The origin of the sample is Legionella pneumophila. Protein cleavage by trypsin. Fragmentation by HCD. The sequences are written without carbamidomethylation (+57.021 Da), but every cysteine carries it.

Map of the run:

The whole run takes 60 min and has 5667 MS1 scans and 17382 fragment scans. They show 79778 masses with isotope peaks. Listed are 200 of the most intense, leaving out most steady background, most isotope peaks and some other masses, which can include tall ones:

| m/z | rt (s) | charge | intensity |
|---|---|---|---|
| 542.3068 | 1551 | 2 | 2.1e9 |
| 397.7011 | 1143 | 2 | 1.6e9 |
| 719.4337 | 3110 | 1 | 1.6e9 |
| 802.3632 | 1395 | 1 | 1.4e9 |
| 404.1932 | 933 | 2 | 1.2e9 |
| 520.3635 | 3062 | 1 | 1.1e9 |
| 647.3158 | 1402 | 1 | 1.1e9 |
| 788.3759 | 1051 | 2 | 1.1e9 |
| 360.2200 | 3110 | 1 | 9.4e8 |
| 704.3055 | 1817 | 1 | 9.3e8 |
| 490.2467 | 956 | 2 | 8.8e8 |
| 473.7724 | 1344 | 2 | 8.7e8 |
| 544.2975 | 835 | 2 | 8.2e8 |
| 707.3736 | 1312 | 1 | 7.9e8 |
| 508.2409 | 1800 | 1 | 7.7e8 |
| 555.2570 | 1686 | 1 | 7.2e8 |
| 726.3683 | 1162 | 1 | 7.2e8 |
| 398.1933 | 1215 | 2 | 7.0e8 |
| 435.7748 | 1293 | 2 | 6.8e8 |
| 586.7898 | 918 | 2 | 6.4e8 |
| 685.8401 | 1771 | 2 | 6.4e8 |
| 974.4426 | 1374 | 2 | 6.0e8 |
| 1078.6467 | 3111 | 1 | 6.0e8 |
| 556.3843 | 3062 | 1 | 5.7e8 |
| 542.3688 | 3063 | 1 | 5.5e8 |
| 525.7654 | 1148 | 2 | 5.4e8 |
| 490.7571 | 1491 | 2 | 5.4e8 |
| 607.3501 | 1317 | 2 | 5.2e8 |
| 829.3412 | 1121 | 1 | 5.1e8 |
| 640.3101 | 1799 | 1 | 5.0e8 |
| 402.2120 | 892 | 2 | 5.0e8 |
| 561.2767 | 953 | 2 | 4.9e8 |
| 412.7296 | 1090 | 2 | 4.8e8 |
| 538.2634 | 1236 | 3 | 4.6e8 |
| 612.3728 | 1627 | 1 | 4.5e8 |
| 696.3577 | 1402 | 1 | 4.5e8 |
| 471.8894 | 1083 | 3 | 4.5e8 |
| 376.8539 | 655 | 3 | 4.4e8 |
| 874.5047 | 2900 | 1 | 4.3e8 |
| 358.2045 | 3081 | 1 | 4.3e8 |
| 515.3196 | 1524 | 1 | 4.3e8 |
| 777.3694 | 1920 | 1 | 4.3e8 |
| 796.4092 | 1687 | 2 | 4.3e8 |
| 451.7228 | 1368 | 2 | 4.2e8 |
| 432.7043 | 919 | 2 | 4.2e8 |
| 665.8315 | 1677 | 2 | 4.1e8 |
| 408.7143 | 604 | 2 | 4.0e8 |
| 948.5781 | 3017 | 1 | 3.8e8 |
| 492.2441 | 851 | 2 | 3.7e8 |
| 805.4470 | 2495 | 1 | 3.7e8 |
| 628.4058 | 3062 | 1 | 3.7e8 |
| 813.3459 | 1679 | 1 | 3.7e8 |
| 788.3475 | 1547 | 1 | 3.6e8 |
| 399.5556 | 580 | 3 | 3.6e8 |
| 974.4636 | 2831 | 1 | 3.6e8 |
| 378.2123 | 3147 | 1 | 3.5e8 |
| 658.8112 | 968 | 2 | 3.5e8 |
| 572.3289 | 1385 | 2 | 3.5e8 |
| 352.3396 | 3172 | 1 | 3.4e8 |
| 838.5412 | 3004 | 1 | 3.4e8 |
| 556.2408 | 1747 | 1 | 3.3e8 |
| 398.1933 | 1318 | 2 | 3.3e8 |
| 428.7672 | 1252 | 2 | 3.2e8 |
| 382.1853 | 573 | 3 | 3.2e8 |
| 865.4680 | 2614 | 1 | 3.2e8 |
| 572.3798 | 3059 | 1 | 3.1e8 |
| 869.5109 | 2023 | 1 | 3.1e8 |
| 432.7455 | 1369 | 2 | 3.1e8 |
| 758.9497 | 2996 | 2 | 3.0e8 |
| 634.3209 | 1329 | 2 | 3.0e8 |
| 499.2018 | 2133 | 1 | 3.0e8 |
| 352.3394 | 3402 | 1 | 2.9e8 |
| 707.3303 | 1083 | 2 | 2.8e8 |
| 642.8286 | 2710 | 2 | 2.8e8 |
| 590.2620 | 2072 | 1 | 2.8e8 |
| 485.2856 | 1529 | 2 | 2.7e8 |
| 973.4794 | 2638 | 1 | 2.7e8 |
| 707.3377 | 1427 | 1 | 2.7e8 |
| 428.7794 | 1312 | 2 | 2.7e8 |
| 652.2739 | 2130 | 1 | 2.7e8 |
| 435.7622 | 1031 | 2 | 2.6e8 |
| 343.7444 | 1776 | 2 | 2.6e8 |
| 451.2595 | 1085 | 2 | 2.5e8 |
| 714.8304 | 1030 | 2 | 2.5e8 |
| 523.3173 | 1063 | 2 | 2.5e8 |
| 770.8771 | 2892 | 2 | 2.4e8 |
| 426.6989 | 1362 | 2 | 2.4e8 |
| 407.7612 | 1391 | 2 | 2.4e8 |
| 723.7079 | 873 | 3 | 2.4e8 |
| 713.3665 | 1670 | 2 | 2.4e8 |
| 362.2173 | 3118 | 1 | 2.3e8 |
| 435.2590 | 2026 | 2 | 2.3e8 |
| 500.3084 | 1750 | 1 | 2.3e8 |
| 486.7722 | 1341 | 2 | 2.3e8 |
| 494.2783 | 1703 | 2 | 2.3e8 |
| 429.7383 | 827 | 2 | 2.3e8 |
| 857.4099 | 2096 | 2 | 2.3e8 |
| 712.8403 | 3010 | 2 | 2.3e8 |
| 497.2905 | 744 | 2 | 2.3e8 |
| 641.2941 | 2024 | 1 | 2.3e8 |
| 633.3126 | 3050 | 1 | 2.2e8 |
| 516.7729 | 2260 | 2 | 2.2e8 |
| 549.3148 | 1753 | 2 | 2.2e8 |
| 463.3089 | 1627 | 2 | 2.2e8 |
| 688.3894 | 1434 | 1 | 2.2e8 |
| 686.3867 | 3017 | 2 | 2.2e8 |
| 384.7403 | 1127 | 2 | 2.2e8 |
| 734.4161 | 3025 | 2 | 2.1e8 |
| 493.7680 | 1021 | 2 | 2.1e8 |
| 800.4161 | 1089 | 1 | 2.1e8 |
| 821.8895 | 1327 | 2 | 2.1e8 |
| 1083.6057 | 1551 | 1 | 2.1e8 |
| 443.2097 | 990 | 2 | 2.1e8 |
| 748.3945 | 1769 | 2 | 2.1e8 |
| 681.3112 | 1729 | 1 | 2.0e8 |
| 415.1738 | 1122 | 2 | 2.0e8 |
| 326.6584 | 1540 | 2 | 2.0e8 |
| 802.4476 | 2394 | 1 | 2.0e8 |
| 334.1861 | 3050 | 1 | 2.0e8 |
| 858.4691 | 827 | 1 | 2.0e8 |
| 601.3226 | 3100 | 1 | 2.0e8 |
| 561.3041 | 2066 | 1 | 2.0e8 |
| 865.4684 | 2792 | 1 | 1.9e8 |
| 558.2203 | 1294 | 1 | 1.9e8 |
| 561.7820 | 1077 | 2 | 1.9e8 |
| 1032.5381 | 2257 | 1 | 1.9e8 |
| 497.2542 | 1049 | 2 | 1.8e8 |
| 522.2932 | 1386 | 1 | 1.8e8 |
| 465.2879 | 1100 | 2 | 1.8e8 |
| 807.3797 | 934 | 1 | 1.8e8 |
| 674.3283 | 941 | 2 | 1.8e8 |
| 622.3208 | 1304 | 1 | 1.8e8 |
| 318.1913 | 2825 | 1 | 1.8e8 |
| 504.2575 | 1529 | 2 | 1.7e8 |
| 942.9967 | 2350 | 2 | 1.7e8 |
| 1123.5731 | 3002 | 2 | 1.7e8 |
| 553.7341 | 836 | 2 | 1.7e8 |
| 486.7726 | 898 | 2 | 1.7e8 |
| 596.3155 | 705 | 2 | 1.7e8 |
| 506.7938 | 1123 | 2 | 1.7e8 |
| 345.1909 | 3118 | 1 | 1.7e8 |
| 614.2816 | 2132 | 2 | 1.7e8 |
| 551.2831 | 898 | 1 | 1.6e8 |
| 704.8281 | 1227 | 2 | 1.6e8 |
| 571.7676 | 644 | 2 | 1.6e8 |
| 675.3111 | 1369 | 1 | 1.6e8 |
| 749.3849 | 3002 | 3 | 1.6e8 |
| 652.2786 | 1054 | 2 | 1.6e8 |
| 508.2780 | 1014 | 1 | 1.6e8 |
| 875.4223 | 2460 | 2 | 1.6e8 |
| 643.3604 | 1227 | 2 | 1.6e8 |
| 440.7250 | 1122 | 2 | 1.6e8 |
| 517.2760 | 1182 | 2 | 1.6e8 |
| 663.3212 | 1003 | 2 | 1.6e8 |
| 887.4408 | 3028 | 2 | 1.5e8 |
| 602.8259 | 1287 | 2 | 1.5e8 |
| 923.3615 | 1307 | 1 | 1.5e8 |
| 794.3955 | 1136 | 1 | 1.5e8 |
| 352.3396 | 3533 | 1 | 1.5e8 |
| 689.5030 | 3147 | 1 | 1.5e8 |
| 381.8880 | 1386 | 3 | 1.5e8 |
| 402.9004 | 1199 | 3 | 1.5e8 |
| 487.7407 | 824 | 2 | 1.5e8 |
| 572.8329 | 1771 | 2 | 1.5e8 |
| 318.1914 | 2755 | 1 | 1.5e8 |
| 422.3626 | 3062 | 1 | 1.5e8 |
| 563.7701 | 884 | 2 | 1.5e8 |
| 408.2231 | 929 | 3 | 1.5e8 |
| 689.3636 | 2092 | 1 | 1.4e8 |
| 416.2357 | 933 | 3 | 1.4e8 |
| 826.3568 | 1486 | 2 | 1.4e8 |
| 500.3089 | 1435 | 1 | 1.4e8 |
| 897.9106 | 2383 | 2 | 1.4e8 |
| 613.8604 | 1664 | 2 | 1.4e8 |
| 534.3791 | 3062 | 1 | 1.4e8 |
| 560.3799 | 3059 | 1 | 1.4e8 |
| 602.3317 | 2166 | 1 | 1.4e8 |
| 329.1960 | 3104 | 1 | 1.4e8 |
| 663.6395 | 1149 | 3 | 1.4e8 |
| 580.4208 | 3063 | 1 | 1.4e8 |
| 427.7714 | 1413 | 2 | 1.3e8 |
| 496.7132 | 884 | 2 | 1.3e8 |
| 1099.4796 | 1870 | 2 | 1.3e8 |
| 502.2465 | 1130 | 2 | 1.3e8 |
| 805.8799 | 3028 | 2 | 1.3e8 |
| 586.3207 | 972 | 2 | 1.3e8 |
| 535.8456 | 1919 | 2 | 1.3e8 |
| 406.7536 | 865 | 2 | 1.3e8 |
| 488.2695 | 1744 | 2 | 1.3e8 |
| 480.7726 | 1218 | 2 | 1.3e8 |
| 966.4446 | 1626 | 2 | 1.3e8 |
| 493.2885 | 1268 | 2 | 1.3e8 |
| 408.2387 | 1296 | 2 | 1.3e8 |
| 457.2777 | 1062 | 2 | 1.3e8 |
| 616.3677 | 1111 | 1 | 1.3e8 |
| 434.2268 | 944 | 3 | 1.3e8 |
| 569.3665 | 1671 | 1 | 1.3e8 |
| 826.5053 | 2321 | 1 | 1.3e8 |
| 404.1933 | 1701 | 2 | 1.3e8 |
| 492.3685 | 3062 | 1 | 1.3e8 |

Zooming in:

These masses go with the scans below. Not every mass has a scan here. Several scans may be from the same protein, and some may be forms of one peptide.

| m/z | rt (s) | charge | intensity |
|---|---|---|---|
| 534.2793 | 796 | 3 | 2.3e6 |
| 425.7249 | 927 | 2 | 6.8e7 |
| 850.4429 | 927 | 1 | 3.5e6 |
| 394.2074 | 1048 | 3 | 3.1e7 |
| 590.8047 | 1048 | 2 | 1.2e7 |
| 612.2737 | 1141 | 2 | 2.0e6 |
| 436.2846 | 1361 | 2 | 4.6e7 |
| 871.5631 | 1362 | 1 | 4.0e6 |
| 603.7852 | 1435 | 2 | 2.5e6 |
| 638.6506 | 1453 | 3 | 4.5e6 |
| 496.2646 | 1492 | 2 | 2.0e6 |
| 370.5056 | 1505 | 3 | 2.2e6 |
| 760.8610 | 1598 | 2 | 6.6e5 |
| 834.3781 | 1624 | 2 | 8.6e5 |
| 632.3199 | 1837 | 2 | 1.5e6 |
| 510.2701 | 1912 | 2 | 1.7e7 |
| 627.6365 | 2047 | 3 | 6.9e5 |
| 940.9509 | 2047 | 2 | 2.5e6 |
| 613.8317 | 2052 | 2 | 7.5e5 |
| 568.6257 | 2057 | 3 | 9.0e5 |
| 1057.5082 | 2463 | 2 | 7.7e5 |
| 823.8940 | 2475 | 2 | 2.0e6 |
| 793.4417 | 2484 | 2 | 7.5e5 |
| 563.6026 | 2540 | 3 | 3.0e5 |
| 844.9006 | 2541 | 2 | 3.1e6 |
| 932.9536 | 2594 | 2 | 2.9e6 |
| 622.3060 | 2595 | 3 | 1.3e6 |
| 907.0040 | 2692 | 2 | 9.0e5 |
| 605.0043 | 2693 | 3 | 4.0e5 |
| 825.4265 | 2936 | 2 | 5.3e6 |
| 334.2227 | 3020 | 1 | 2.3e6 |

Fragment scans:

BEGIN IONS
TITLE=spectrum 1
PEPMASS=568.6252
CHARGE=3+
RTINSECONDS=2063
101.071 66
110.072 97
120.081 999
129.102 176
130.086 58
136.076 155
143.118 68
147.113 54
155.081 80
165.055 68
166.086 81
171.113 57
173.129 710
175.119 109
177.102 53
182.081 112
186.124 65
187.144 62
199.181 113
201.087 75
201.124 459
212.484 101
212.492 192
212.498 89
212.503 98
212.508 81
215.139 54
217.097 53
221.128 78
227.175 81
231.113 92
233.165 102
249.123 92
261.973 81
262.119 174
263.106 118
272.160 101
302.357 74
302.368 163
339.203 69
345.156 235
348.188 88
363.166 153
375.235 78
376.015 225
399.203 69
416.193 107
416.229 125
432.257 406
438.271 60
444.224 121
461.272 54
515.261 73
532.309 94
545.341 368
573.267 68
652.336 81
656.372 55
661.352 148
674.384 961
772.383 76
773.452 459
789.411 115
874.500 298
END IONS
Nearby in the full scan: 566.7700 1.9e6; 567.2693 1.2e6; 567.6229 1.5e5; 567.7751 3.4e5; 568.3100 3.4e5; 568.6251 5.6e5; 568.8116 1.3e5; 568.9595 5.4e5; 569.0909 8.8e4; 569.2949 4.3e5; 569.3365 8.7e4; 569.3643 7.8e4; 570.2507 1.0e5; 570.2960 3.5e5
First choice: SIAEPGFNVQEALNSK
Estimated confidence: 0.99
Fragment matches:
147.113	y1
348.188	y3
461.272	y4
532.309	y5
661.352	y6
789.411	y7
652.336	y12^2
201.124	b2
272.160	b3
129.102	y1-18
130.086	y1-17
166.086	y3-17^2
772.383	y7-17
173.129	a2
416.193	int. PGFN
515.261	int. PGFNV
101.071	imm. Q
120.081	imm. F

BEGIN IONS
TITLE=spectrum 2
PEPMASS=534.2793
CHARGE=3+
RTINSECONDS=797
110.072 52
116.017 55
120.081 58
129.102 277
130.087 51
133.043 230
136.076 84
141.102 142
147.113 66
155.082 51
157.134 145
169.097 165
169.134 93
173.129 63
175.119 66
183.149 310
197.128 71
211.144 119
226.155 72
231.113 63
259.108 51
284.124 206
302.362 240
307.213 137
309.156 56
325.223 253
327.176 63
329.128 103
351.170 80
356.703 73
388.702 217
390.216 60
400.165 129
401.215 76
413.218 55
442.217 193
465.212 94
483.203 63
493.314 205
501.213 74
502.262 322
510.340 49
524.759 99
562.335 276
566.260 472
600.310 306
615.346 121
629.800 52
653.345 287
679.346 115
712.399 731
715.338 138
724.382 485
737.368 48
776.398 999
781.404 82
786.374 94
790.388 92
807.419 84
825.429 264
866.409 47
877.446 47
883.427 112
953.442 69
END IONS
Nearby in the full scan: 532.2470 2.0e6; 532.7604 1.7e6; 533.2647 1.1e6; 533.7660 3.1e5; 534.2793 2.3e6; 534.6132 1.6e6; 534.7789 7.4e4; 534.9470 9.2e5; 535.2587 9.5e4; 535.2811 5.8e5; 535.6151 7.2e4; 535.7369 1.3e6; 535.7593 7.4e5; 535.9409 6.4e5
First choice: KPVPACATPITNGM[+15.9949]K
Estimated confidence: 0.99
Fragment matches:
147.113	y1
351.170	y3
465.212	y4
566.260	y5
679.346	y6
776.398	y7
388.702	y7^2
877.446	y8
226.155	b2
325.223	b3
493.314	b5
653.345	b6
327.176	b6^2
724.382	b7
825.429	b8
413.218	b8^2
129.102	y1-18
130.087	y1-17
401.215	y4-64
502.262	y5-64
615.346	y6-64
712.399	y7-64
356.703	y7-64^2
629.800	y12-18^2
307.213	b3-18
807.419	b8-18
141.102	int. PA-28
169.097	int. PA
169.134	int. PV-28
183.149	int. PI-28
197.128	int. PV
211.144	int. PI
329.128	int. PAC
400.165	int. PACA
501.213	int. PACAT
133.043	imm. C(cam)

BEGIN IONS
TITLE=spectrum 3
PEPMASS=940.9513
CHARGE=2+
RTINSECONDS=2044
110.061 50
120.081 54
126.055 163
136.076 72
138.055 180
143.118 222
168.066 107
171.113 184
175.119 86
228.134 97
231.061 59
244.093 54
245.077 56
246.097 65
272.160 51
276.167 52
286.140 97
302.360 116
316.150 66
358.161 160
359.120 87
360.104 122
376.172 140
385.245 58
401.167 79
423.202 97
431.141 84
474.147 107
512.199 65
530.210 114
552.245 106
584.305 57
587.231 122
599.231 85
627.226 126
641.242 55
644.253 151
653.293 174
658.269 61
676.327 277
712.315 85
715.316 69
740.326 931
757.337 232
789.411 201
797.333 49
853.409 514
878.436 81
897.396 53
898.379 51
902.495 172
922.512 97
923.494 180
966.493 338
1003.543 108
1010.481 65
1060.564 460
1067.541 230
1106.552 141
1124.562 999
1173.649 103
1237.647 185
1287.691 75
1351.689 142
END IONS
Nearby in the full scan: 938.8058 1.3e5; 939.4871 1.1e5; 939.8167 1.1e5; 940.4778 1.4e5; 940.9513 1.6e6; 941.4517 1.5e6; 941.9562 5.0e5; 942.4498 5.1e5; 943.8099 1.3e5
First choice: AVDDENLGTLISTEM[+15.9949]TR
Estimated confidence: 0.99
Fragment matches:
175.119	y1
276.167	y2
423.202	y3
552.245	y4
653.293	y5
740.326	y6
853.409	y7
966.493	y8
1067.541	y9
1124.562	y10
1237.647	y11
1351.689	y12
171.113	b2
286.140	b3
401.167	b4
530.210	b5
644.253	b6
757.337	b7
676.327	y6-64
789.411	y7-64
902.495	y8-64
1003.543	y9-64
1060.564	y10-64
1106.552	y10-18
1173.649	y11-64
1287.691	y12-64
512.199	b5-18
627.226	b6-17
797.333	b8-17
897.396	b9-18
898.379	b9-17
1010.481	b10-18
143.118	a2
228.134	int. NL
231.061	int. DD
244.093	int. EN
245.077	int. DE
272.160	int. LGT
359.120	int. DEN
360.104	int. DDE
385.245	int. LGTL
474.147	int. DDEN

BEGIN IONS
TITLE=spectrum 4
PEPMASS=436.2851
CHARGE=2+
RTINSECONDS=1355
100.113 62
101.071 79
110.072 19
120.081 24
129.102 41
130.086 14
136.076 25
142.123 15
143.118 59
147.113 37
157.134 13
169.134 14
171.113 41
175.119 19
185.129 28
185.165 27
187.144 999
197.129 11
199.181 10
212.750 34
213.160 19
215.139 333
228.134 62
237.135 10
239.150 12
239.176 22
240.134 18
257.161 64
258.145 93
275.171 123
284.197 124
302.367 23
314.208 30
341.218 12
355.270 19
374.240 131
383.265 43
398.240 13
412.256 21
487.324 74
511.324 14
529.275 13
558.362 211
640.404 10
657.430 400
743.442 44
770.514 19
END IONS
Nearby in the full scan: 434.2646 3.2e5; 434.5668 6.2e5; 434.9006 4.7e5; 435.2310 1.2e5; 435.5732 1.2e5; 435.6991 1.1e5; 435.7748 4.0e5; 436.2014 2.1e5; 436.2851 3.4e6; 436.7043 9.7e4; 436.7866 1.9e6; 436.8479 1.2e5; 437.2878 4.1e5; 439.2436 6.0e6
First choice: TLVAIVQK
Estimated confidence: 0.99
Fragment matches:
147.113	y1
275.171	y2
374.240	y3
487.324	y4
558.362	y5
657.430	y6
770.514	y7
215.139	b2
314.208	b3
129.102	y1-18
130.086	y1-17
257.161	y2-18
258.145	y2-17
640.404	y6-17
197.129	b2-18
187.144	a2
143.118	int. VA-28
157.134	int. AI-28
171.113	int. VA
185.129	int. AI
185.165	int. LV-28
213.160	int. LV
228.134	int. VQ
284.197	int. LVA
341.218	int. IVQ
383.265	int. VAIV
412.256	int. AIVQ
101.071	imm. Q

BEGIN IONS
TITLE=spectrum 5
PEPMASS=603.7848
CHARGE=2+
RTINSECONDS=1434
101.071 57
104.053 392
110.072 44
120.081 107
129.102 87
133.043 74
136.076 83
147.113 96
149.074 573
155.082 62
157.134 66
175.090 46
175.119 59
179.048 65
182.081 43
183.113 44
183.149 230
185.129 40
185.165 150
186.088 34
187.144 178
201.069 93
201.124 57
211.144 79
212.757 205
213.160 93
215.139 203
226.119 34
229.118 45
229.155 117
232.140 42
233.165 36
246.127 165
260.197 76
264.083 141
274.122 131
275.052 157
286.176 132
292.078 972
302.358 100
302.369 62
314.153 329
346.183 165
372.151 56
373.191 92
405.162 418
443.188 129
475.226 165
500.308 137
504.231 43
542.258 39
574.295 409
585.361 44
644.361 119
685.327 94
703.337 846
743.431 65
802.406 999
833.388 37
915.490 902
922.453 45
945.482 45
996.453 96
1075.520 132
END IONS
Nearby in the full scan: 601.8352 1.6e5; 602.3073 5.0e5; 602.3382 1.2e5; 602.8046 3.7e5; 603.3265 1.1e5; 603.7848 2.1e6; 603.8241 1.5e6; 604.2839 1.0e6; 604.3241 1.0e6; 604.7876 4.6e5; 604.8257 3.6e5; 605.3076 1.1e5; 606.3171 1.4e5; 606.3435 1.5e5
First choice: MCLVEVENGR
Estimated confidence: 0.99
Fragment matches:
175.119	y1
232.140	y2
346.183	y3
475.226	y4
574.295	y5
703.337	y6
802.406	y7
915.490	y8
1075.520	y9
292.078	b2
405.162	b3
504.231	b4
685.327	y6-18
264.083	a2
185.165	int. LV-28
201.124	int. VE-28
213.160	int. LV
229.118	int. VE
246.127	int. CL-28
274.122	int. CL
373.191	int. CLV
104.053	imm. M
133.043	imm. C(cam)

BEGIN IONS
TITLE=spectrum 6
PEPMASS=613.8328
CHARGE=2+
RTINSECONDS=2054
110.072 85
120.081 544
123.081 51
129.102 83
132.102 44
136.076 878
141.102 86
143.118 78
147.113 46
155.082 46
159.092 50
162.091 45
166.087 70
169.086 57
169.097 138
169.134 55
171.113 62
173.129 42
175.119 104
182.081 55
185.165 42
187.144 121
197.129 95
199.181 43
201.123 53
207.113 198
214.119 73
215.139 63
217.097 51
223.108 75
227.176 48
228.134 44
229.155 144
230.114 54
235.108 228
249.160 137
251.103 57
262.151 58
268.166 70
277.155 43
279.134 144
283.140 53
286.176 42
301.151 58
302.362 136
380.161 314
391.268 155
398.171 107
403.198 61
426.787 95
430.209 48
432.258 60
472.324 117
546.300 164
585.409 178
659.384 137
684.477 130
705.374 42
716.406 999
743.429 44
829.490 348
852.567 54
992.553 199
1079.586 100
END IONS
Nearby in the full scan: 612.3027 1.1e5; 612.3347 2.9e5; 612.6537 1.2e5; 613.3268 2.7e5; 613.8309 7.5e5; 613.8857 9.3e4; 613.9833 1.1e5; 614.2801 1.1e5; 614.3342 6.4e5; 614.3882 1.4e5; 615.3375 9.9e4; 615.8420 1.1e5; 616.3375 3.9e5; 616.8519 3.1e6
First choice: FSYLGLNAVSR
Estimated confidence: 0.99
Fragment matches:
175.119	y1
262.151	y2
432.258	y4
546.300	y5
659.384	y6
716.406	y7
829.490	y8
992.553	y9
1079.586	y10
235.108	b2
398.171	b3
217.097	b2-18
380.161	b3-18
207.113	a2
143.118	int. LG-28
171.113	int. LG
223.108	int. SY-28
228.134	int. LN
249.160	int. YL-28
251.103	int. SY
277.155	int. YL
120.081	imm. F
136.076	imm. Y

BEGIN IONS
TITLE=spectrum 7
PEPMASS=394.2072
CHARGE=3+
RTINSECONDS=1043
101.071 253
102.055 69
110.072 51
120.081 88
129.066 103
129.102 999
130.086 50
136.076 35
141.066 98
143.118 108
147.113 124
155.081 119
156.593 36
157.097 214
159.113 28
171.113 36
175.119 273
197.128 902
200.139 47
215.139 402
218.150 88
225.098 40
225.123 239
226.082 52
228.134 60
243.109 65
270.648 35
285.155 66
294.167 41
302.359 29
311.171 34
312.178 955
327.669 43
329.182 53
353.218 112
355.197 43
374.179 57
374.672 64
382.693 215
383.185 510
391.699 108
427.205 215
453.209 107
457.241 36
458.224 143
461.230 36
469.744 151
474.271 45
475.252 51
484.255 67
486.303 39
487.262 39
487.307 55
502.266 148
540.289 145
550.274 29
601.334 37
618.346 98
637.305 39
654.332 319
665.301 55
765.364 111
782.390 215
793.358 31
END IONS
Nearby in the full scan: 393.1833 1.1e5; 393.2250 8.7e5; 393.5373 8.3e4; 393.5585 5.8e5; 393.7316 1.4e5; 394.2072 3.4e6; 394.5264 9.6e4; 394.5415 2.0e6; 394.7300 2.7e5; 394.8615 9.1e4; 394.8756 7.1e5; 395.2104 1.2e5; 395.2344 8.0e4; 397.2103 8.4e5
First choice: ELGVQNLDHR
Estimated confidence: 0.99
Fragment matches:
175.119	y1
312.178	y2
156.593	y2^2
427.205	y3
540.289	y4
270.648	y4^2
654.332	y5
327.669	y5^2
782.390	y6
391.699	y6^2
469.744	y8^2
294.167	y2-18
637.305	y5-17
765.364	y6-17
382.693	y6-18^2
383.185	y6-17^2
461.230	y8-17^2
225.123	b2-18
102.055	a1
215.139	a2
129.102	int. GV-28
143.118	int. LG-28
157.097	int. GV
171.113	int. LG
200.139	int. VQ-28
228.134	int. VQ
243.109	int. QN
285.155	int. GVQ
101.071	imm. Q
110.072	imm. H

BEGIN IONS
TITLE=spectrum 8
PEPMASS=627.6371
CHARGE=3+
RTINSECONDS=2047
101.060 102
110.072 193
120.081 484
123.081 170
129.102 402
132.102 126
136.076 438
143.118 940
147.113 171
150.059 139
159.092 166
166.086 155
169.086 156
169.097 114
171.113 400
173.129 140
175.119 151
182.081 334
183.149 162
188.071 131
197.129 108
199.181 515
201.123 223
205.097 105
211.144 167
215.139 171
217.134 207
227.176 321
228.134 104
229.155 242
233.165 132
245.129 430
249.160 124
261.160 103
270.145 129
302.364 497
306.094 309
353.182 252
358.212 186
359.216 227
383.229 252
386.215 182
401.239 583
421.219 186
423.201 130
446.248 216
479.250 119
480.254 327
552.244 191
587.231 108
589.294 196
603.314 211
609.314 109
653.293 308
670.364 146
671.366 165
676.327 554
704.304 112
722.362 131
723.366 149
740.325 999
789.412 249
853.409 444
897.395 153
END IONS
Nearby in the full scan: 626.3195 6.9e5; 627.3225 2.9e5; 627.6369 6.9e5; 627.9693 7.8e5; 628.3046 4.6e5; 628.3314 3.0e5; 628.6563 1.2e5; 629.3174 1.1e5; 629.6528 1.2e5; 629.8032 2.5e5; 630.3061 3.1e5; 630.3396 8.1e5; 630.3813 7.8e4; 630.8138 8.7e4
Same neutral mass as scan 3, in a different charge state and at about the same time. The peaks in common include that scan's b2, y1, y3, y4, y5, y6 and y7.
First choice: AVDDENLGTLISTEM[+15.9949]TR
Estimated confidence: 0.90
Fragment matches:
175.119	y1
423.201	y3
552.244	y4
653.293	y5
740.325	y6
853.409	y7
171.113	b2
589.294	y5-64
676.327	y6-64
789.412	y7-64
897.395	b9-18
143.118	a2

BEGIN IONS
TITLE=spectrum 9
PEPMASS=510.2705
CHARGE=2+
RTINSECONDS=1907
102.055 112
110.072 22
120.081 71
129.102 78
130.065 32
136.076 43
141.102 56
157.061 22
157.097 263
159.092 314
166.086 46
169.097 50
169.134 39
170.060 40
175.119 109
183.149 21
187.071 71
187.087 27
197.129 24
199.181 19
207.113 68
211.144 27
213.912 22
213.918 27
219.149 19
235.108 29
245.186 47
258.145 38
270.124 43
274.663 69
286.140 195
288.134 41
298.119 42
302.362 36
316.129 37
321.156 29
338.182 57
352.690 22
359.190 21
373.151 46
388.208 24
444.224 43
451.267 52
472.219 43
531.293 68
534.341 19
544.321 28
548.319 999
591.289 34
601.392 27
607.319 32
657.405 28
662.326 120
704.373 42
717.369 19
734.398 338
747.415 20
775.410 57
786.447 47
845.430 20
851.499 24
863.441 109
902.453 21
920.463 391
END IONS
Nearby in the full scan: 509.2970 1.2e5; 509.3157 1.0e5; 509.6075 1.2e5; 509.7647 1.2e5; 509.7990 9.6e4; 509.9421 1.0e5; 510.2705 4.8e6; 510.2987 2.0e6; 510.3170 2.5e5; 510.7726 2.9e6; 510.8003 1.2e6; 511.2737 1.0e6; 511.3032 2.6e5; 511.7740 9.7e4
First choice: VGEWPLYR
Estimated confidence: 0.99
Fragment matches:
175.119	y1
338.182	y2
451.267	y3
548.319	y4
274.663	y4^2
734.398	y5
863.441	y6
920.463	y7
157.097	b2
286.140	b3
472.219	b4
321.156	y2-17
531.293	y4-17
717.369	y5-17
359.190	y5-17^2
902.453	y7-18
129.102	a2
258.145	a3
444.224	a4
183.149	int. PL-28
187.071	int. GE
211.144	int. PL
288.134	int. EW-28
298.119	int. EW-18
316.129	int. EW
373.151	int. GEW
102.055	imm. E
136.076	imm. Y
159.092	imm. W

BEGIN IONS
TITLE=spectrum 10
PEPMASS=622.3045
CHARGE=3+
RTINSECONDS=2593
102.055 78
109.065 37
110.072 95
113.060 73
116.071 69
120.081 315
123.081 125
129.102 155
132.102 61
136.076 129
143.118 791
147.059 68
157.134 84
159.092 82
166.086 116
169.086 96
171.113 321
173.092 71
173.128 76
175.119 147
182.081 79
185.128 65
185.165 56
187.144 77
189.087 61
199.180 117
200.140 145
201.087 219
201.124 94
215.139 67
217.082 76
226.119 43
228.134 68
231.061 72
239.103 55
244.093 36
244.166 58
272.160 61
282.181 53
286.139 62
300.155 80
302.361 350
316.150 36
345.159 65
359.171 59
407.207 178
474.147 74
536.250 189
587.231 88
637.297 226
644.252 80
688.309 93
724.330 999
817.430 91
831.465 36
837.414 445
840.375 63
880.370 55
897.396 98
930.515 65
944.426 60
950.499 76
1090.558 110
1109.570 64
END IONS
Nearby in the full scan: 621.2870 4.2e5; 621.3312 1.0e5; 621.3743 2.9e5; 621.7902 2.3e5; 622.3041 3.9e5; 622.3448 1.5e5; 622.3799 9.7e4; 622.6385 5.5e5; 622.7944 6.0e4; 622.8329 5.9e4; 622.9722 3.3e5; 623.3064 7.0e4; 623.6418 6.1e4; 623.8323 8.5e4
Against scan 3, this peptide measures about 16.00 Da lighter. The peaks in common include that scan's b2, b3, b6 and y1. Moved by the same mass: that scan's y3 to 407.207, y4 to 536.250, y5 to 637.297, y6 to 724.330, y7 to 837.414.
First choice: AVDDENLGTLISTEMTR
Estimated confidence: 0.99
Fragment matches:
175.119	y1
407.207	y3
536.250	y4
637.297	y5
724.330	y6
837.414	y7
950.499	y8
171.113	b2
286.139	b3
644.252	b6
1090.558	y10-18
897.396	b9-18
143.118	a2
173.128	int. IS-28
187.144	int. TL-28
189.087	int. ST
200.140	int. NL-28
201.124	int. IS
215.139	int. TL
228.134	int. NL
231.061	int. DD
244.093	int. EN
272.160	int. LGT
474.147	int. DDEN
102.055	imm. E

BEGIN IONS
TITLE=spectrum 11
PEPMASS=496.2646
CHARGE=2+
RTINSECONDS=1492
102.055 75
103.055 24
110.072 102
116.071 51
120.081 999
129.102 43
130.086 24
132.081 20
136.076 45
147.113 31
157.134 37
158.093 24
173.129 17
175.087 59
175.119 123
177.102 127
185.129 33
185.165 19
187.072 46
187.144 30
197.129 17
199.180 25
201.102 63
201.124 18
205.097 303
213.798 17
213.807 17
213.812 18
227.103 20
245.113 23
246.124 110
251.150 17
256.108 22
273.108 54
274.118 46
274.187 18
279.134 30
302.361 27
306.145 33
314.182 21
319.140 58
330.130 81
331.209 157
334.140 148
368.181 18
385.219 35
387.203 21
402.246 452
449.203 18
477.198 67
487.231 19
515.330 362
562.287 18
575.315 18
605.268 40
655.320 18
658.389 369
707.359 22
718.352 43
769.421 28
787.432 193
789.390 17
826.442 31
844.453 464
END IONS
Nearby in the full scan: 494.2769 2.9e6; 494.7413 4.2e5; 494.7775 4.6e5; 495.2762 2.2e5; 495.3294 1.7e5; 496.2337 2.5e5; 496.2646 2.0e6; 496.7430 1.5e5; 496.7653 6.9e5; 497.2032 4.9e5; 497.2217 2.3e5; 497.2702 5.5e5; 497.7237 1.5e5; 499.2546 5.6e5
First choice: unknown

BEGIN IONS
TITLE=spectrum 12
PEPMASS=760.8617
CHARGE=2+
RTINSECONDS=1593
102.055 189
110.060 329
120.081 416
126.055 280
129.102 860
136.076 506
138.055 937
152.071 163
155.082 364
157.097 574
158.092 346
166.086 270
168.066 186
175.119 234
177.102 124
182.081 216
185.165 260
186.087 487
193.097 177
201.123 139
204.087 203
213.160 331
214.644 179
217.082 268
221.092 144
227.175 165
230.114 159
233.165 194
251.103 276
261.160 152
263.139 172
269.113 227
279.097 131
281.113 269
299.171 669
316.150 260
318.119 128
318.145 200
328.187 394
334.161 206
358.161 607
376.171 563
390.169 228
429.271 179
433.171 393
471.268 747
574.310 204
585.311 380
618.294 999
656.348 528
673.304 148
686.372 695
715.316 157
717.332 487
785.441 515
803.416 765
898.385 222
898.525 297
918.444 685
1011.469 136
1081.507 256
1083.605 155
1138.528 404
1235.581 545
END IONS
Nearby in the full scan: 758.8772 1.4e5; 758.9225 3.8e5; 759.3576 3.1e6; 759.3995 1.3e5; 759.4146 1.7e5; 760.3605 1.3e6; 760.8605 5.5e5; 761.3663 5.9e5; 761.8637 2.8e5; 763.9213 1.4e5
First choice: GVEPGYDFANPAGAR
Estimated confidence: 0.99
Fragment matches:
175.119	y1
471.268	y5
585.311	y6
656.348	y7
803.416	y8
918.444	y9
1081.507	y10
1138.528	y11
1235.581	y12
618.294	y12^2
157.097	b2
158.092	y1-17
129.102	a2
318.145	int. PGY
433.171	int. PGYD
102.055	imm. E
120.081	imm. F
136.076	imm. Y

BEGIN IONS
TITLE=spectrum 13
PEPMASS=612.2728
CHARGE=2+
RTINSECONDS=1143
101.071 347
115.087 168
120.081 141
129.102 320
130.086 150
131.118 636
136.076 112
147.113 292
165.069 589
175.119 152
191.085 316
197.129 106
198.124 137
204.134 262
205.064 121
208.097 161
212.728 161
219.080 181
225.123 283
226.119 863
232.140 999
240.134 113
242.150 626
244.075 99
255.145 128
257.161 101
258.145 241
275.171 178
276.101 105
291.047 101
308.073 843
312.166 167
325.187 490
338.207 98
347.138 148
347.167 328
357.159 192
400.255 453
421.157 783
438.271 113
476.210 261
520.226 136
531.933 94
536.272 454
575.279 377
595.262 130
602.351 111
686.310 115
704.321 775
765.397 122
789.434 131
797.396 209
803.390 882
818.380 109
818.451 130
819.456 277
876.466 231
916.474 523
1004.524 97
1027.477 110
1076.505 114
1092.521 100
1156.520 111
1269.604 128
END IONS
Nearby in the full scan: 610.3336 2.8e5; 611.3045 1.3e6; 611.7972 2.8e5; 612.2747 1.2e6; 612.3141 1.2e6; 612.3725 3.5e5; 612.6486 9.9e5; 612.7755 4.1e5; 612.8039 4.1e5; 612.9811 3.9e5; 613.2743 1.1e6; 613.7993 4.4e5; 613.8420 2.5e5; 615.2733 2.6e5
First choice: M[+15.9949]CLVEVEN[+0.9840]GR
Estimated confidence: 0.99
Fragment matches:
175.119	y1
232.140	y2
347.167	y3
476.210	y4
575.279	y5
704.321	y6
803.390	y7
916.474	y8
1076.505	y9
308.073	b2
421.157	b3
520.226	b4
686.310	y6-18
244.075	b2-64
357.159	b3-64

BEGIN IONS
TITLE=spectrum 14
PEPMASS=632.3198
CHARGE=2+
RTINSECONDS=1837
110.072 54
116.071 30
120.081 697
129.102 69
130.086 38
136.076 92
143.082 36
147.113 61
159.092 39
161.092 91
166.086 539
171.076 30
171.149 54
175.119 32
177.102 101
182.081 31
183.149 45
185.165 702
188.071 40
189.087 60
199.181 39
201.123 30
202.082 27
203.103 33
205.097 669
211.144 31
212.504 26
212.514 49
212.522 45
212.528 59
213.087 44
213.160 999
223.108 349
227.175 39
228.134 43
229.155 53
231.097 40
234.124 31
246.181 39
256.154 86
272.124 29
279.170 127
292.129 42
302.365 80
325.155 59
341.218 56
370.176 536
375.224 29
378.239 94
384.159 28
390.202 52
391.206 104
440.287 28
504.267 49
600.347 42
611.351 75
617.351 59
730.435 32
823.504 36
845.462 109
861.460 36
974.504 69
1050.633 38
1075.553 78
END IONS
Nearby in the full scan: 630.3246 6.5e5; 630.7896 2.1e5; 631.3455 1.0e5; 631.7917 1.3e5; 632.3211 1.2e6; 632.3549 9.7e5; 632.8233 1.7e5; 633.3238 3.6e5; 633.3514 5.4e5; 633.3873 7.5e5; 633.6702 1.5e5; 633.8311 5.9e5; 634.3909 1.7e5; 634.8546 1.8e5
First choice: TSTEDILEEVK
Estimated confidence: 0.90
Fragment matches:
147.113	y1
246.181	y2
375.224	y3
504.267	y4
617.351	y5
730.435	y6
845.462	y7
974.504	y8
1075.553	y9
189.087	b2
129.102	y1-18
130.086	y1-17
229.155	y2-17
171.076	b2-18
272.124	b3-18
161.092	a2

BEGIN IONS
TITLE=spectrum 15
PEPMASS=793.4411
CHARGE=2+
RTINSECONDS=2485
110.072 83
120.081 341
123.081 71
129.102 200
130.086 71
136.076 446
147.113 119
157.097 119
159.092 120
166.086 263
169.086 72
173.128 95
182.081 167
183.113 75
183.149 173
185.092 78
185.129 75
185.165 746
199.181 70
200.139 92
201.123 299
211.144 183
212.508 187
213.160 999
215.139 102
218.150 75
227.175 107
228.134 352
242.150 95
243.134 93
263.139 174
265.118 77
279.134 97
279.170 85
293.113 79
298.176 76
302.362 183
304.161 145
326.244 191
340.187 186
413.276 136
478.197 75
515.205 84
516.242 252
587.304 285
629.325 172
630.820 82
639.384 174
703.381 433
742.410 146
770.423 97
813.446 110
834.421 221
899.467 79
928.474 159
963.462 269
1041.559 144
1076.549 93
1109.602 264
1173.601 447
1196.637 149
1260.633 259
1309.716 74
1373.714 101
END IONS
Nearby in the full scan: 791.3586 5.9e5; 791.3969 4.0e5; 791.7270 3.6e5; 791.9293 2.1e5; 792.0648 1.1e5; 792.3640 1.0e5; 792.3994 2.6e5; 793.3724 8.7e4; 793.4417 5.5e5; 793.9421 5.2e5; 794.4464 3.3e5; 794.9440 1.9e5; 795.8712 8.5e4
First choice: VIISPLEMPM[+15.9949]QLAK
Estimated confidence: 0.99
Fragment matches:
147.113	y1
218.150	y2
703.381	y6
834.421	y7
963.462	y8
1076.549	y9
1173.601	y10
587.304	y10^2
1260.633	y11
630.820	y11^2
1373.714	y12
213.160	b2
326.244	b3
413.276	b4
129.102	y1-18
130.086	y1-17
200.139	y2-18
201.123	y2-17
639.384	y6-64
770.423	y7-64
899.467	y8-64
1109.602	y10-64
1196.637	y11-64
1309.716	y12-64
185.165	a2
157.097	int. SP-28
183.149	int. PL-28
185.092	int. SP
185.129	int. LA
199.181	int. II-28
211.144	int. PL
215.139	int. LE-28
227.175	int. II
242.150	int. QL
243.134	int. LE
298.176	int. ISP
340.187	int. PLE

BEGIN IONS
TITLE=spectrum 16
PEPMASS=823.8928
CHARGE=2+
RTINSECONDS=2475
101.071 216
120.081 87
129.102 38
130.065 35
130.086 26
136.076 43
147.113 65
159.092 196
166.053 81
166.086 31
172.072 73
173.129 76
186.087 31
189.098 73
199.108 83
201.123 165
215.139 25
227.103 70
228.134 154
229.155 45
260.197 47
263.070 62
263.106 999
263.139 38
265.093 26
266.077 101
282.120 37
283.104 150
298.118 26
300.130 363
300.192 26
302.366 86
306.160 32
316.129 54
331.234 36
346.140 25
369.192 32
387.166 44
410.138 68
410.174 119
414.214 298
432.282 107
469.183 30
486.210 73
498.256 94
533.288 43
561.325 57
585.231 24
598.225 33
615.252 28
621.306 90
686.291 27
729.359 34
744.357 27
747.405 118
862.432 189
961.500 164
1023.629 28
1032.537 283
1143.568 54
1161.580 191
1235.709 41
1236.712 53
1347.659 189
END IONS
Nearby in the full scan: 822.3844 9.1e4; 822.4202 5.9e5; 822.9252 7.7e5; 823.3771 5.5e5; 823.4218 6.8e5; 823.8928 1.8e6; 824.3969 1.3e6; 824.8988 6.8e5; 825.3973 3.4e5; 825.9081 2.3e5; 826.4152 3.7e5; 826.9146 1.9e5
First choice: NGQWEAVDWETALK
Estimated confidence: 0.99
Fragment matches:
147.113	y1
260.197	y2
331.234	y3
432.282	y4
561.325	y5
747.405	y6
862.432	y7
961.500	y8
1032.537	y9
1161.580	y10
1347.659	y11
172.072	b2
300.130	b3
486.210	b4
615.252	b5
686.291	b6
129.102	y1-18
130.086	y1-17
1143.568	y10-18
729.359	y12-18^2
282.120	b3-18
283.104	b3-17
469.183	b4-17
598.225	b5-17
186.087	int. GQ
298.118	int. WE-18
316.129	int. WE
387.166	int. WEA
101.071	imm. Q
159.092	imm. W

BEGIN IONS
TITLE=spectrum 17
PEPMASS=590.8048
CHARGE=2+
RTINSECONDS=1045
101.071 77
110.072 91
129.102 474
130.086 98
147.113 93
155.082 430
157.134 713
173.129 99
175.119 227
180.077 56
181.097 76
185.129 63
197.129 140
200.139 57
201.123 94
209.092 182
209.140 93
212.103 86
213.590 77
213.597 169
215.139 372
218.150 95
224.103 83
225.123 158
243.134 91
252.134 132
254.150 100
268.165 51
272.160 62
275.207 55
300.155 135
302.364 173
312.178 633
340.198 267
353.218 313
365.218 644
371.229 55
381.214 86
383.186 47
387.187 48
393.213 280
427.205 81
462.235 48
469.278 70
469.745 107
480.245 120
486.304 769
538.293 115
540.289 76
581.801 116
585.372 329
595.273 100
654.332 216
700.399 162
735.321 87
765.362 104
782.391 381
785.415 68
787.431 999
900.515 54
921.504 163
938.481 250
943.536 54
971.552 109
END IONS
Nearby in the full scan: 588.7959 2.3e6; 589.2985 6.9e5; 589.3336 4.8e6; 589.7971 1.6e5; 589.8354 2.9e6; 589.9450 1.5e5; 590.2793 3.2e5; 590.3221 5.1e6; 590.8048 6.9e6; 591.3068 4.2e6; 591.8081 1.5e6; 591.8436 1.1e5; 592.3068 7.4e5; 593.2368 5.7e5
Same neutral mass as scan 7, in a different charge state and at about the same time. The peaks in common include scan 7's y1, y2, y3, y4, y5, y6 and y8^2.
First choice: ELGVQNLDHR
Estimated confidence: 0.90
Fragment matches:
175.119	y1
312.178	y2
427.205	y3
540.289	y4
654.332	y5
782.391	y6
938.481	y8
469.745	y8^2
243.134	b2
300.155	b3
765.362	y6-17
383.186	y6-17^2
225.123	b2-18
381.214	b4-18
215.139	a2
272.160	a3
581.801	p-18^2
101.071	imm. Q
110.072	imm. H

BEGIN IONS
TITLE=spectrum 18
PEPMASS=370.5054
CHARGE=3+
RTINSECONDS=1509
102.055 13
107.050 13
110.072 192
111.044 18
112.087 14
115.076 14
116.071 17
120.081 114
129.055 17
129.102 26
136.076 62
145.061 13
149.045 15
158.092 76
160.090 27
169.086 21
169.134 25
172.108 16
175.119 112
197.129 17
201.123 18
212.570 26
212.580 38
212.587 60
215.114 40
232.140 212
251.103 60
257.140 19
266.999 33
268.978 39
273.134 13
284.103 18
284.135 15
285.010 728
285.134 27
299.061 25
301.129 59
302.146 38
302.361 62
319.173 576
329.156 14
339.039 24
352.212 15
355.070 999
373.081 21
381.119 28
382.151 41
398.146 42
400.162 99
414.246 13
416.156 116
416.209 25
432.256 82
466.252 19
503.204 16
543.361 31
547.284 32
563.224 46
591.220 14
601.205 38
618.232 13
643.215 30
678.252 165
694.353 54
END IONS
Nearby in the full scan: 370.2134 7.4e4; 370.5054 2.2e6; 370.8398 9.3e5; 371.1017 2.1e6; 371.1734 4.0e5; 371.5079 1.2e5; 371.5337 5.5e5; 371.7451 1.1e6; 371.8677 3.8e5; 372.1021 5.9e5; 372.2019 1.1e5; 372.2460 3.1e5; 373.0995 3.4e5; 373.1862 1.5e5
First choice: DYHFDLSGR
Estimated confidence: 0.99
Fragment matches:
175.119	y1
232.140	y2
319.173	y3
160.090	y3^2
432.256	y4
547.284	y5
694.353	y6
416.209	y7^2
416.156	b3
563.224	b4
678.252	b5
158.092	y1-17
215.114	y2-17
302.146	y3-17
414.246	y4-18
398.146	b3-18
251.103	a2
145.061	int. SG
201.123	int. LS
257.140	int. HF-28
273.134	int. YH-28
285.134	int. HF
301.129	int. YH
400.162	int. HFD
110.072	imm. H
112.087	imm. R-17
120.081	imm. F
136.076	imm. Y

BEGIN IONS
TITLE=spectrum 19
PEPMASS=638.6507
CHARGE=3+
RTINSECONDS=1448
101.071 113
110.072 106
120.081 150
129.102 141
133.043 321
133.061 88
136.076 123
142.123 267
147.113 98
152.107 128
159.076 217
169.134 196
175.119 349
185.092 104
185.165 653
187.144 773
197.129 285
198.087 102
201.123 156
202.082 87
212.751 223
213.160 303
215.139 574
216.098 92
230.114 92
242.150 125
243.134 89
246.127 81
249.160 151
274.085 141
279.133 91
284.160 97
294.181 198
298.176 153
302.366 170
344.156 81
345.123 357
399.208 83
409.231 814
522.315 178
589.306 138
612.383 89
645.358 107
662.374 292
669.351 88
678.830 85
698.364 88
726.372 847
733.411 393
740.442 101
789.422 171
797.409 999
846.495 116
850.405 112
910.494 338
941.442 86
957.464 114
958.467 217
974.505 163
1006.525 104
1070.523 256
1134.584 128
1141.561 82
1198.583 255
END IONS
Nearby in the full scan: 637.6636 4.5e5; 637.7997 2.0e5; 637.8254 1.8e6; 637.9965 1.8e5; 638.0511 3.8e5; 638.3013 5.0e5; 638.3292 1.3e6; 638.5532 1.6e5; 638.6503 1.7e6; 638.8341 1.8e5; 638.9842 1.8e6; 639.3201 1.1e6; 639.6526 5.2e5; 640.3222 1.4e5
First choice: LTTGANSAGACIAGM[+15.9949]LPHR
Estimated confidence: 0.99
Fragment matches:
175.119	y1
409.231	y3
522.315	y4
669.351	y5
726.372	y6
797.409	y7
399.208	y7^2
910.494	y8
1070.523	y9
1141.561	y10
1198.583	y11
678.830	y13^2
850.405	y17^2
215.139	b2
662.374	y6-64
733.411	y7-64
846.495	y8-64
1006.525	y9-64
1134.584	y11-64
197.129	b2-18
298.176	b3-18
187.144	a2
957.464	p^2
159.076	int. TG
198.087	int. SAG-18
202.082	int. NS
216.098	int. SAG
230.114	int. TGA
242.150	int. IAG
344.156	int. TGAN
110.072	imm. H
133.043	imm. C(cam)

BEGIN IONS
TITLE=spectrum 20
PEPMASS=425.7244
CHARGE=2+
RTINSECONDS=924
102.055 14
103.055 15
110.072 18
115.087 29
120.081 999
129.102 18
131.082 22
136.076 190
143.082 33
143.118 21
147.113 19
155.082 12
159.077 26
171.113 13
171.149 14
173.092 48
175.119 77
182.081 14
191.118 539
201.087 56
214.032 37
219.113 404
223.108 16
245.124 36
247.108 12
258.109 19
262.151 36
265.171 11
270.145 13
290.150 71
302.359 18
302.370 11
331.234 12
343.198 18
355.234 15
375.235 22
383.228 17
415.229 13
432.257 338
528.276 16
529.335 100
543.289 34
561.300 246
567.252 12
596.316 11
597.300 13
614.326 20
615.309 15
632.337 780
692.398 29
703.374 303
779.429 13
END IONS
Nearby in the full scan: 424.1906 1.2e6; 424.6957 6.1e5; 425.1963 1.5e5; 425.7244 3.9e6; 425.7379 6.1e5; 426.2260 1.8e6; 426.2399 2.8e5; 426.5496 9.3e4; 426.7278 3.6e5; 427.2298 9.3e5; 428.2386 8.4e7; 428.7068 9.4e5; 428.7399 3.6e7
First choice: FAAEGISR
Estimated confidence: 0.99
Fragment matches:
175.119	y1
262.151	y2
375.235	y3
432.257	y4
561.300	y5
632.337	y6
703.374	y7
219.113	b2
290.150	b3
245.124	y2-17
415.229	y4-17
543.289	y5-18
614.326	y6-18
615.309	y6-17
191.118	a2
115.087	int. AA-28
143.082	int. AA
143.118	int. GI-28
171.113	int. GI
173.092	int. AE-28
201.087	int. AE
258.109	int. AEG
102.055	imm. E
120.081	imm. F

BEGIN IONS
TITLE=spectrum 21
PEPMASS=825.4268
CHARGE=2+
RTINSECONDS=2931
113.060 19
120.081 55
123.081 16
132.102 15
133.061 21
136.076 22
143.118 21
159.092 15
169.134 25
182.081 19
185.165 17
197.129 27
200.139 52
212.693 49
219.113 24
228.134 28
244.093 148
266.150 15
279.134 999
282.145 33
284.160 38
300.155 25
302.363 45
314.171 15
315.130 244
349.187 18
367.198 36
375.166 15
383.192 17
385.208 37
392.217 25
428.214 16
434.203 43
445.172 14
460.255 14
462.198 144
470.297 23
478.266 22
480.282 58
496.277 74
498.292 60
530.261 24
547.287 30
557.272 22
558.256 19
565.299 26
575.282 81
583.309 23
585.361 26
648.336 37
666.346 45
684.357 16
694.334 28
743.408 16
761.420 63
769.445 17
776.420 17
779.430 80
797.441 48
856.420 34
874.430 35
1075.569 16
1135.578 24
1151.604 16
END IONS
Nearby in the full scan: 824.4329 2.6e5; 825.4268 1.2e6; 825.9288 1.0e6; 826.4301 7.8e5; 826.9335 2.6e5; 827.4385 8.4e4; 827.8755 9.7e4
First choice: DQAFLPTTPVSTLPY
Estimated confidence: 0.99
Fragment matches:
182.081	y1
279.134	y2
392.217	y3
776.420	y7
1075.569	y10
244.093	b2
315.130	b3
462.198	b4
575.282	b5
874.430	b8
445.172	b4-17
557.272	b5-18
558.256	b5-17
856.420	b8-18
434.203	a4
547.287	a5
169.134	int. PV-28
197.129	int. PV
219.113	int. AF
266.150	int. PVS-18
282.145	int. PTT-18
284.160	int. PVS
300.155	int. PTT
385.208	int. TPVS
460.255	int. QAFL
496.277	int. PTTPV
498.292	int. PVSTL
583.309	int. PTTPVS
120.081	imm. F
136.076	imm. Y

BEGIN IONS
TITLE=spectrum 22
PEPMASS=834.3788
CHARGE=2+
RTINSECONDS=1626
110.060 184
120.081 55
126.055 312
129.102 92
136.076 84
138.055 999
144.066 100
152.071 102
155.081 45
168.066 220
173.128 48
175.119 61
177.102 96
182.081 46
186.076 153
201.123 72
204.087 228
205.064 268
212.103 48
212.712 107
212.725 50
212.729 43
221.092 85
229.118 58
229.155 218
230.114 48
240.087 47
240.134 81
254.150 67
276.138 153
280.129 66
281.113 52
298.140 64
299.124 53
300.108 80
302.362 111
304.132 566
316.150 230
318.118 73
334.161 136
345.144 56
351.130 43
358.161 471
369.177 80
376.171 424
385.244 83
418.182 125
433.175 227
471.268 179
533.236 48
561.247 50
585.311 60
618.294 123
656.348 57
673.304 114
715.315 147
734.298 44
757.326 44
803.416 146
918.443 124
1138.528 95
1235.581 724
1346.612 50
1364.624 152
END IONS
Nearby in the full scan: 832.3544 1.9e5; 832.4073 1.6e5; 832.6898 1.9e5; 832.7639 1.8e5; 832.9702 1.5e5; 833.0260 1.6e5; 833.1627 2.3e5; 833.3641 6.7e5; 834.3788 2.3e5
Relative to scan 12, this peptide measures about 147.03 Da heavier. Recurring here: scan 12's y5, y6, y7, y8, y9, y11, y12 and y12^2. Moved by the same mass: that scan's b2 to 304.132 (b3 here).
First choice: M[+15.9949]GVEPGYDFANPAGAR
Estimated confidence: 0.99
Fragment matches:
175.119	y1
471.268	y5
585.311	y6
656.348	y7
803.416	y8
918.443	y9
1138.528	y11
1235.581	y12
618.294	y12^2
1364.624	y13
205.064	b2
304.132	b3
433.175	b4
1346.612	y13-18
240.134	b3-64
369.177	b4-64
276.138	a3
120.081	imm. F
136.076	imm. Y

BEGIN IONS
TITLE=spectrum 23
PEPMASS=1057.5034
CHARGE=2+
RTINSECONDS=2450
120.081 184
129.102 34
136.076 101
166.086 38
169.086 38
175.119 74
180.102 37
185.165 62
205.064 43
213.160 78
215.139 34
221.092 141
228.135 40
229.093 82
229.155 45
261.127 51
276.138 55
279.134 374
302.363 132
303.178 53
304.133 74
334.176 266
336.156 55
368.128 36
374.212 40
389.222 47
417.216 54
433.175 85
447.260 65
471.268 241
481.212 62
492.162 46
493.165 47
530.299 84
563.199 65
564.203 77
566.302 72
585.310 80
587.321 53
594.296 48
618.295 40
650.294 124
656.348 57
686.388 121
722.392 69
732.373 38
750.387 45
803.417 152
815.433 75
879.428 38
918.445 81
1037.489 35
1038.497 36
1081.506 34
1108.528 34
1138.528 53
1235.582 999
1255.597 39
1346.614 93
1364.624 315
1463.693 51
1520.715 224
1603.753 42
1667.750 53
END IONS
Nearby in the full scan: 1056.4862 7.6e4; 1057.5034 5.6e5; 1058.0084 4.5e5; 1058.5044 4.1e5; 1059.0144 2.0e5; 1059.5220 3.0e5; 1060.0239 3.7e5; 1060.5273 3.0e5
Against scan 22, the neutral mass is about 446.25 Da heavier. Recurring here: that scan's y6, y7, y8, y9, y11, y12, y12^2 and y13. Shifted by that mass: scan 22's b3 to 750.387 (b7 here), b4 to 879.428 (b8 here).
First choice: GYLLM[+15.9949]GVEPGYDFANPAGAR
Estimated confidence: 0.99
Fragment matches:
175.119	y1
303.178	y3
374.212	y4
471.268	y5
585.310	y6
656.348	y7
803.417	y8
918.445	y9
1081.506	y10
1138.528	y11
1235.582	y12
618.295	y12^2
1364.624	y13
1463.693	y14
1520.715	y15
1667.750	y16
221.092	b2
334.176	b3
447.260	b4
594.296	b5
750.387	b7
879.428	b8
1346.614	y13-18
1603.753	y16-64
530.299	b5-64
587.321	b6-64
686.388	b7-64
732.373	b7-18
815.433	b8-64
566.302	a5
722.392	a7
205.064	int. M[+15.9949]G
261.127	int. LM[+15.9949]
304.133	int. M[+15.9949]GV
417.216	int. LM[+15.9949]GV
433.175	int. M[+15.9949]GVE
120.081	imm. F
136.076	imm. Y

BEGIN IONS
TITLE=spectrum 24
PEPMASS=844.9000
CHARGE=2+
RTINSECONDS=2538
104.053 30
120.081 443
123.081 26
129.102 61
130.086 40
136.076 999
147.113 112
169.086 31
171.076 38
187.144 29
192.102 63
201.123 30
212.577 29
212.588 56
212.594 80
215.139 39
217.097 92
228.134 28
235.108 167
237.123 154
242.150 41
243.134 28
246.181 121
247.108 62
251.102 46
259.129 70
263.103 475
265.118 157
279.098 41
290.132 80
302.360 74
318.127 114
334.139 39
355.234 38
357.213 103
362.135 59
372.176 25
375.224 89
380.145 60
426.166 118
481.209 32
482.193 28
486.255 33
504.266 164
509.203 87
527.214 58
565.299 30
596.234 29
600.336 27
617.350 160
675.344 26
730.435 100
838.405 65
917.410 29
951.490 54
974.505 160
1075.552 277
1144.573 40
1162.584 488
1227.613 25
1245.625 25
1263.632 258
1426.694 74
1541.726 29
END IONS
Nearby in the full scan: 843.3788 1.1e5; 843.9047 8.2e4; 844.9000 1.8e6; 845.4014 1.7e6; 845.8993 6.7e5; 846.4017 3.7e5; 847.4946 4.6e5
Compared with scan 14, the neutral mass is about 425.16 Da heavier. The peaks in common include that scan's y1, y2, y3, y4, y5, y6, y8 and y9.
First choice: FDYTSTEDILEEVK
Estimated confidence: 0.99
Fragment matches:
147.113	y1
246.181	y2
375.224	y3
504.266	y4
617.350	y5
730.435	y6
974.505	y8
1075.552	y9
1162.584	y10
1263.632	y11
1426.694	y12
1541.726	y13
263.103	b2
426.166	b3
527.214	b4
129.102	y1-18
130.086	y1-17
357.213	y3-18
486.255	y4-18
1144.573	y10-18
1245.625	y11-18
509.203	b4-18
596.234	b5-18
235.108	a2
215.139	int. LE-28
237.123	int. YT-28
243.134	int. LE
247.108	int. YT-18
251.102	int. DY-28
265.118	int. YT
279.098	int. DY
290.132	int. TST
318.127	int. STE
362.135	int. DYT-18
372.176	int. LEE
380.145	int. DYT
120.081	imm. F
136.076	imm. Y

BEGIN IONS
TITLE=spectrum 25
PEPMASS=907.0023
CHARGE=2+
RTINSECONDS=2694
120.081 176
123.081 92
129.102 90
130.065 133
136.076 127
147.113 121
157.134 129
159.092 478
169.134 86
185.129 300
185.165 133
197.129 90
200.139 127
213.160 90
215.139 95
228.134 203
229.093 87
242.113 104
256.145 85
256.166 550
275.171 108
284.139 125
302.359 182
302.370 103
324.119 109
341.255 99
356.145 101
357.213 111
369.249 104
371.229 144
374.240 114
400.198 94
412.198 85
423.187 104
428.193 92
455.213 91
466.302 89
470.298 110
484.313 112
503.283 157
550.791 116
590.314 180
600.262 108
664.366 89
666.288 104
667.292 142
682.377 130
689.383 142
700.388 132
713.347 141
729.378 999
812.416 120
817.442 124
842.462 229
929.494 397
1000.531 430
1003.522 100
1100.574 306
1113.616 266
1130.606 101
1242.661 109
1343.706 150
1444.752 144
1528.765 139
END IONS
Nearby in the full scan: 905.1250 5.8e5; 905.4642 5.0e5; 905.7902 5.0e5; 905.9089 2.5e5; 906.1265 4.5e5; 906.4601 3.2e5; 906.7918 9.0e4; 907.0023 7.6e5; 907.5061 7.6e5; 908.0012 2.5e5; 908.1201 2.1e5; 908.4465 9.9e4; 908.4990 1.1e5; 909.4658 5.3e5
First choice: ALALTTELASLPEEVQK
Estimated confidence: 0.99
Fragment matches:
147.113	y1
275.171	y2
374.240	y3
503.283	y4
729.378	y6
842.462	y7
929.494	y8
1000.531	y9
1113.616	y10
1242.661	y11
1343.706	y12
1444.752	y13
185.129	b2
256.166	b3
369.249	b4
470.298	b5
700.388	b7
129.102	y1-18
357.213	y3-17
682.377	b7-18
157.134	a2
341.255	a4
197.129	int. LT-18
200.139	int. VQ-28
215.139	int. LT
228.134	int. VQ
356.145	int. PEE
455.213	int. PEEV

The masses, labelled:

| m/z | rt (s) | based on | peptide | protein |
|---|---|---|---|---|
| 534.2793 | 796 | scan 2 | KPVPACATPITNGM[+15.9949]K | NADH-quinone oxidoreductase (A0AAN5PEI8) |
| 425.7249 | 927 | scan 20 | FAAEGISR | NADH-quinone oxidoreductase (A0AAN5PEI8) |
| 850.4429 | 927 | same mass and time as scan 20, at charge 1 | FAAEGISR | NADH-quinone oxidoreductase (A0AAN5PEI8) |
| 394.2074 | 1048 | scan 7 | ELGVQNLDHR | NADH-quinone oxidoreductase (A0AAN5PEI8) |
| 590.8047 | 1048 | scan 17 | ELGVQNLDHR | NADH-quinone oxidoreductase (A0AAN5PEI8) |
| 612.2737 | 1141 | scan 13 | M[+15.9949]CLVEVEN[+0.9840]GR | NADH-quinone oxidoreductase (A0AAN5PEI8) |
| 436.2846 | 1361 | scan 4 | TLVAIVQK | NADH-quinone oxidoreductase (A0AAN5PEI8) |
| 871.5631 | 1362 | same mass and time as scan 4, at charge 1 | TLVAIVQK | NADH-quinone oxidoreductase (A0AAN5PEI8) |
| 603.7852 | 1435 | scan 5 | MCLVEVENGR | NADH-quinone oxidoreductase (A0AAN5PEI8) |
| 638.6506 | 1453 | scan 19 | LTTGANSAGACIAGM[+15.9949]LPHR | NADH-quinone oxidoreductase (A0AAN5PEI8) |
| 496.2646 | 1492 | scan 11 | no label | - |
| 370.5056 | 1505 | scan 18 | DYHFDLSGR | NADH-quinone oxidoreductase (A0AAN5PEI8) |
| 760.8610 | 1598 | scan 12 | GVEPGYDFANPAGAR | NADH-quinone oxidoreductase (A0AAN5PEI8) |
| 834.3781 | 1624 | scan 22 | M[+15.9949]GVEPGYDFANPAGAR | NADH-quinone oxidoreductase (A0AAN5PEI8) |
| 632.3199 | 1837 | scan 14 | TSTEDILEEVK | NADH-quinone oxidoreductase (A0AAN5PEI8) |
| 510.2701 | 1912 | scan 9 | VGEWPLYR | NADH-quinone oxidoreductase (A0AAN5PEI8) |
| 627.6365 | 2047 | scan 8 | AVDDENLGTLISTEM[+15.9949]TR | NADH-quinone oxidoreductase (A0AAN5PEI8) |
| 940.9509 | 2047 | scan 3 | AVDDENLGTLISTEM[+15.9949]TR | NADH-quinone oxidoreductase (A0AAN5PEI8) |
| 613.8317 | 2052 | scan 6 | FSYLGLNAVSR | NADH-quinone oxidoreductase (A0AAN5PEI8) |
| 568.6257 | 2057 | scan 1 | SIAEPGFNVQEALNSK | NADH-quinone oxidoreductase (A0AAN5PEI8) |
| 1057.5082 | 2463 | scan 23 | GYLLM[+15.9949]GVEPGYDFANPAGAR | NADH-quinone oxidoreductase (A0AAN5PEI8) |
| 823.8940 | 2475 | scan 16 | NGQWEAVDWETALK | NADH-quinone oxidoreductase (A0AAN5PEI8) |
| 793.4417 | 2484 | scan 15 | VIISPLEMPM[+15.9949]QLAK | NADH-quinone oxidoreductase (A0AAN5PEI8) |
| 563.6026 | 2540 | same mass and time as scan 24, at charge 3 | FDYTSTEDILEEVK | NADH-quinone oxidoreductase (A0AAN5PEI8) |
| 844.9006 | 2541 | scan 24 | FDYTSTEDILEEVK | NADH-quinone oxidoreductase (A0AAN5PEI8) |
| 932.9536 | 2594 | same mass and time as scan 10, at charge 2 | AVDDENLGTLISTEMTR | NADH-quinone oxidoreductase (A0AAN5PEI8) |
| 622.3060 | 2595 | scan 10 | AVDDENLGTLISTEMTR | NADH-quinone oxidoreductase (A0AAN5PEI8) |
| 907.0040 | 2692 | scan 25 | ALALTTELASLPEEVQK | NADH-quinone oxidoreductase (A0AAN5PEI8) |
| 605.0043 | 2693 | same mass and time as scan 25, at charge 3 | ALALTTELASLPEEVQK | NADH-quinone oxidoreductase (A0AAN5PEI8) |
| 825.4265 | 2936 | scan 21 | DQAFLPTTPVSTLPY | NADH-quinone oxidoreductase (A0AAN5PEI8) |
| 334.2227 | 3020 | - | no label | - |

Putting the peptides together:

- Scans 1, 2, 3, 4, 5, 6, 7, 8, 9, 10, 12, 13, 14, 15, 16, 17, 18, 19, 20, 21, 22, 23, 24 and 25: 20 peptides of NADH-quinone oxidoreductase (JBJ86_04390, A0AAN5PEI8). These scans cover residues 47-71, 129-145, 262-272, 281-302, 334-343, 351-365, 411-433, 435-451, 493-500, 509-527, 533-548, 551-570, 649-662 and 691-698 of its 783 residues.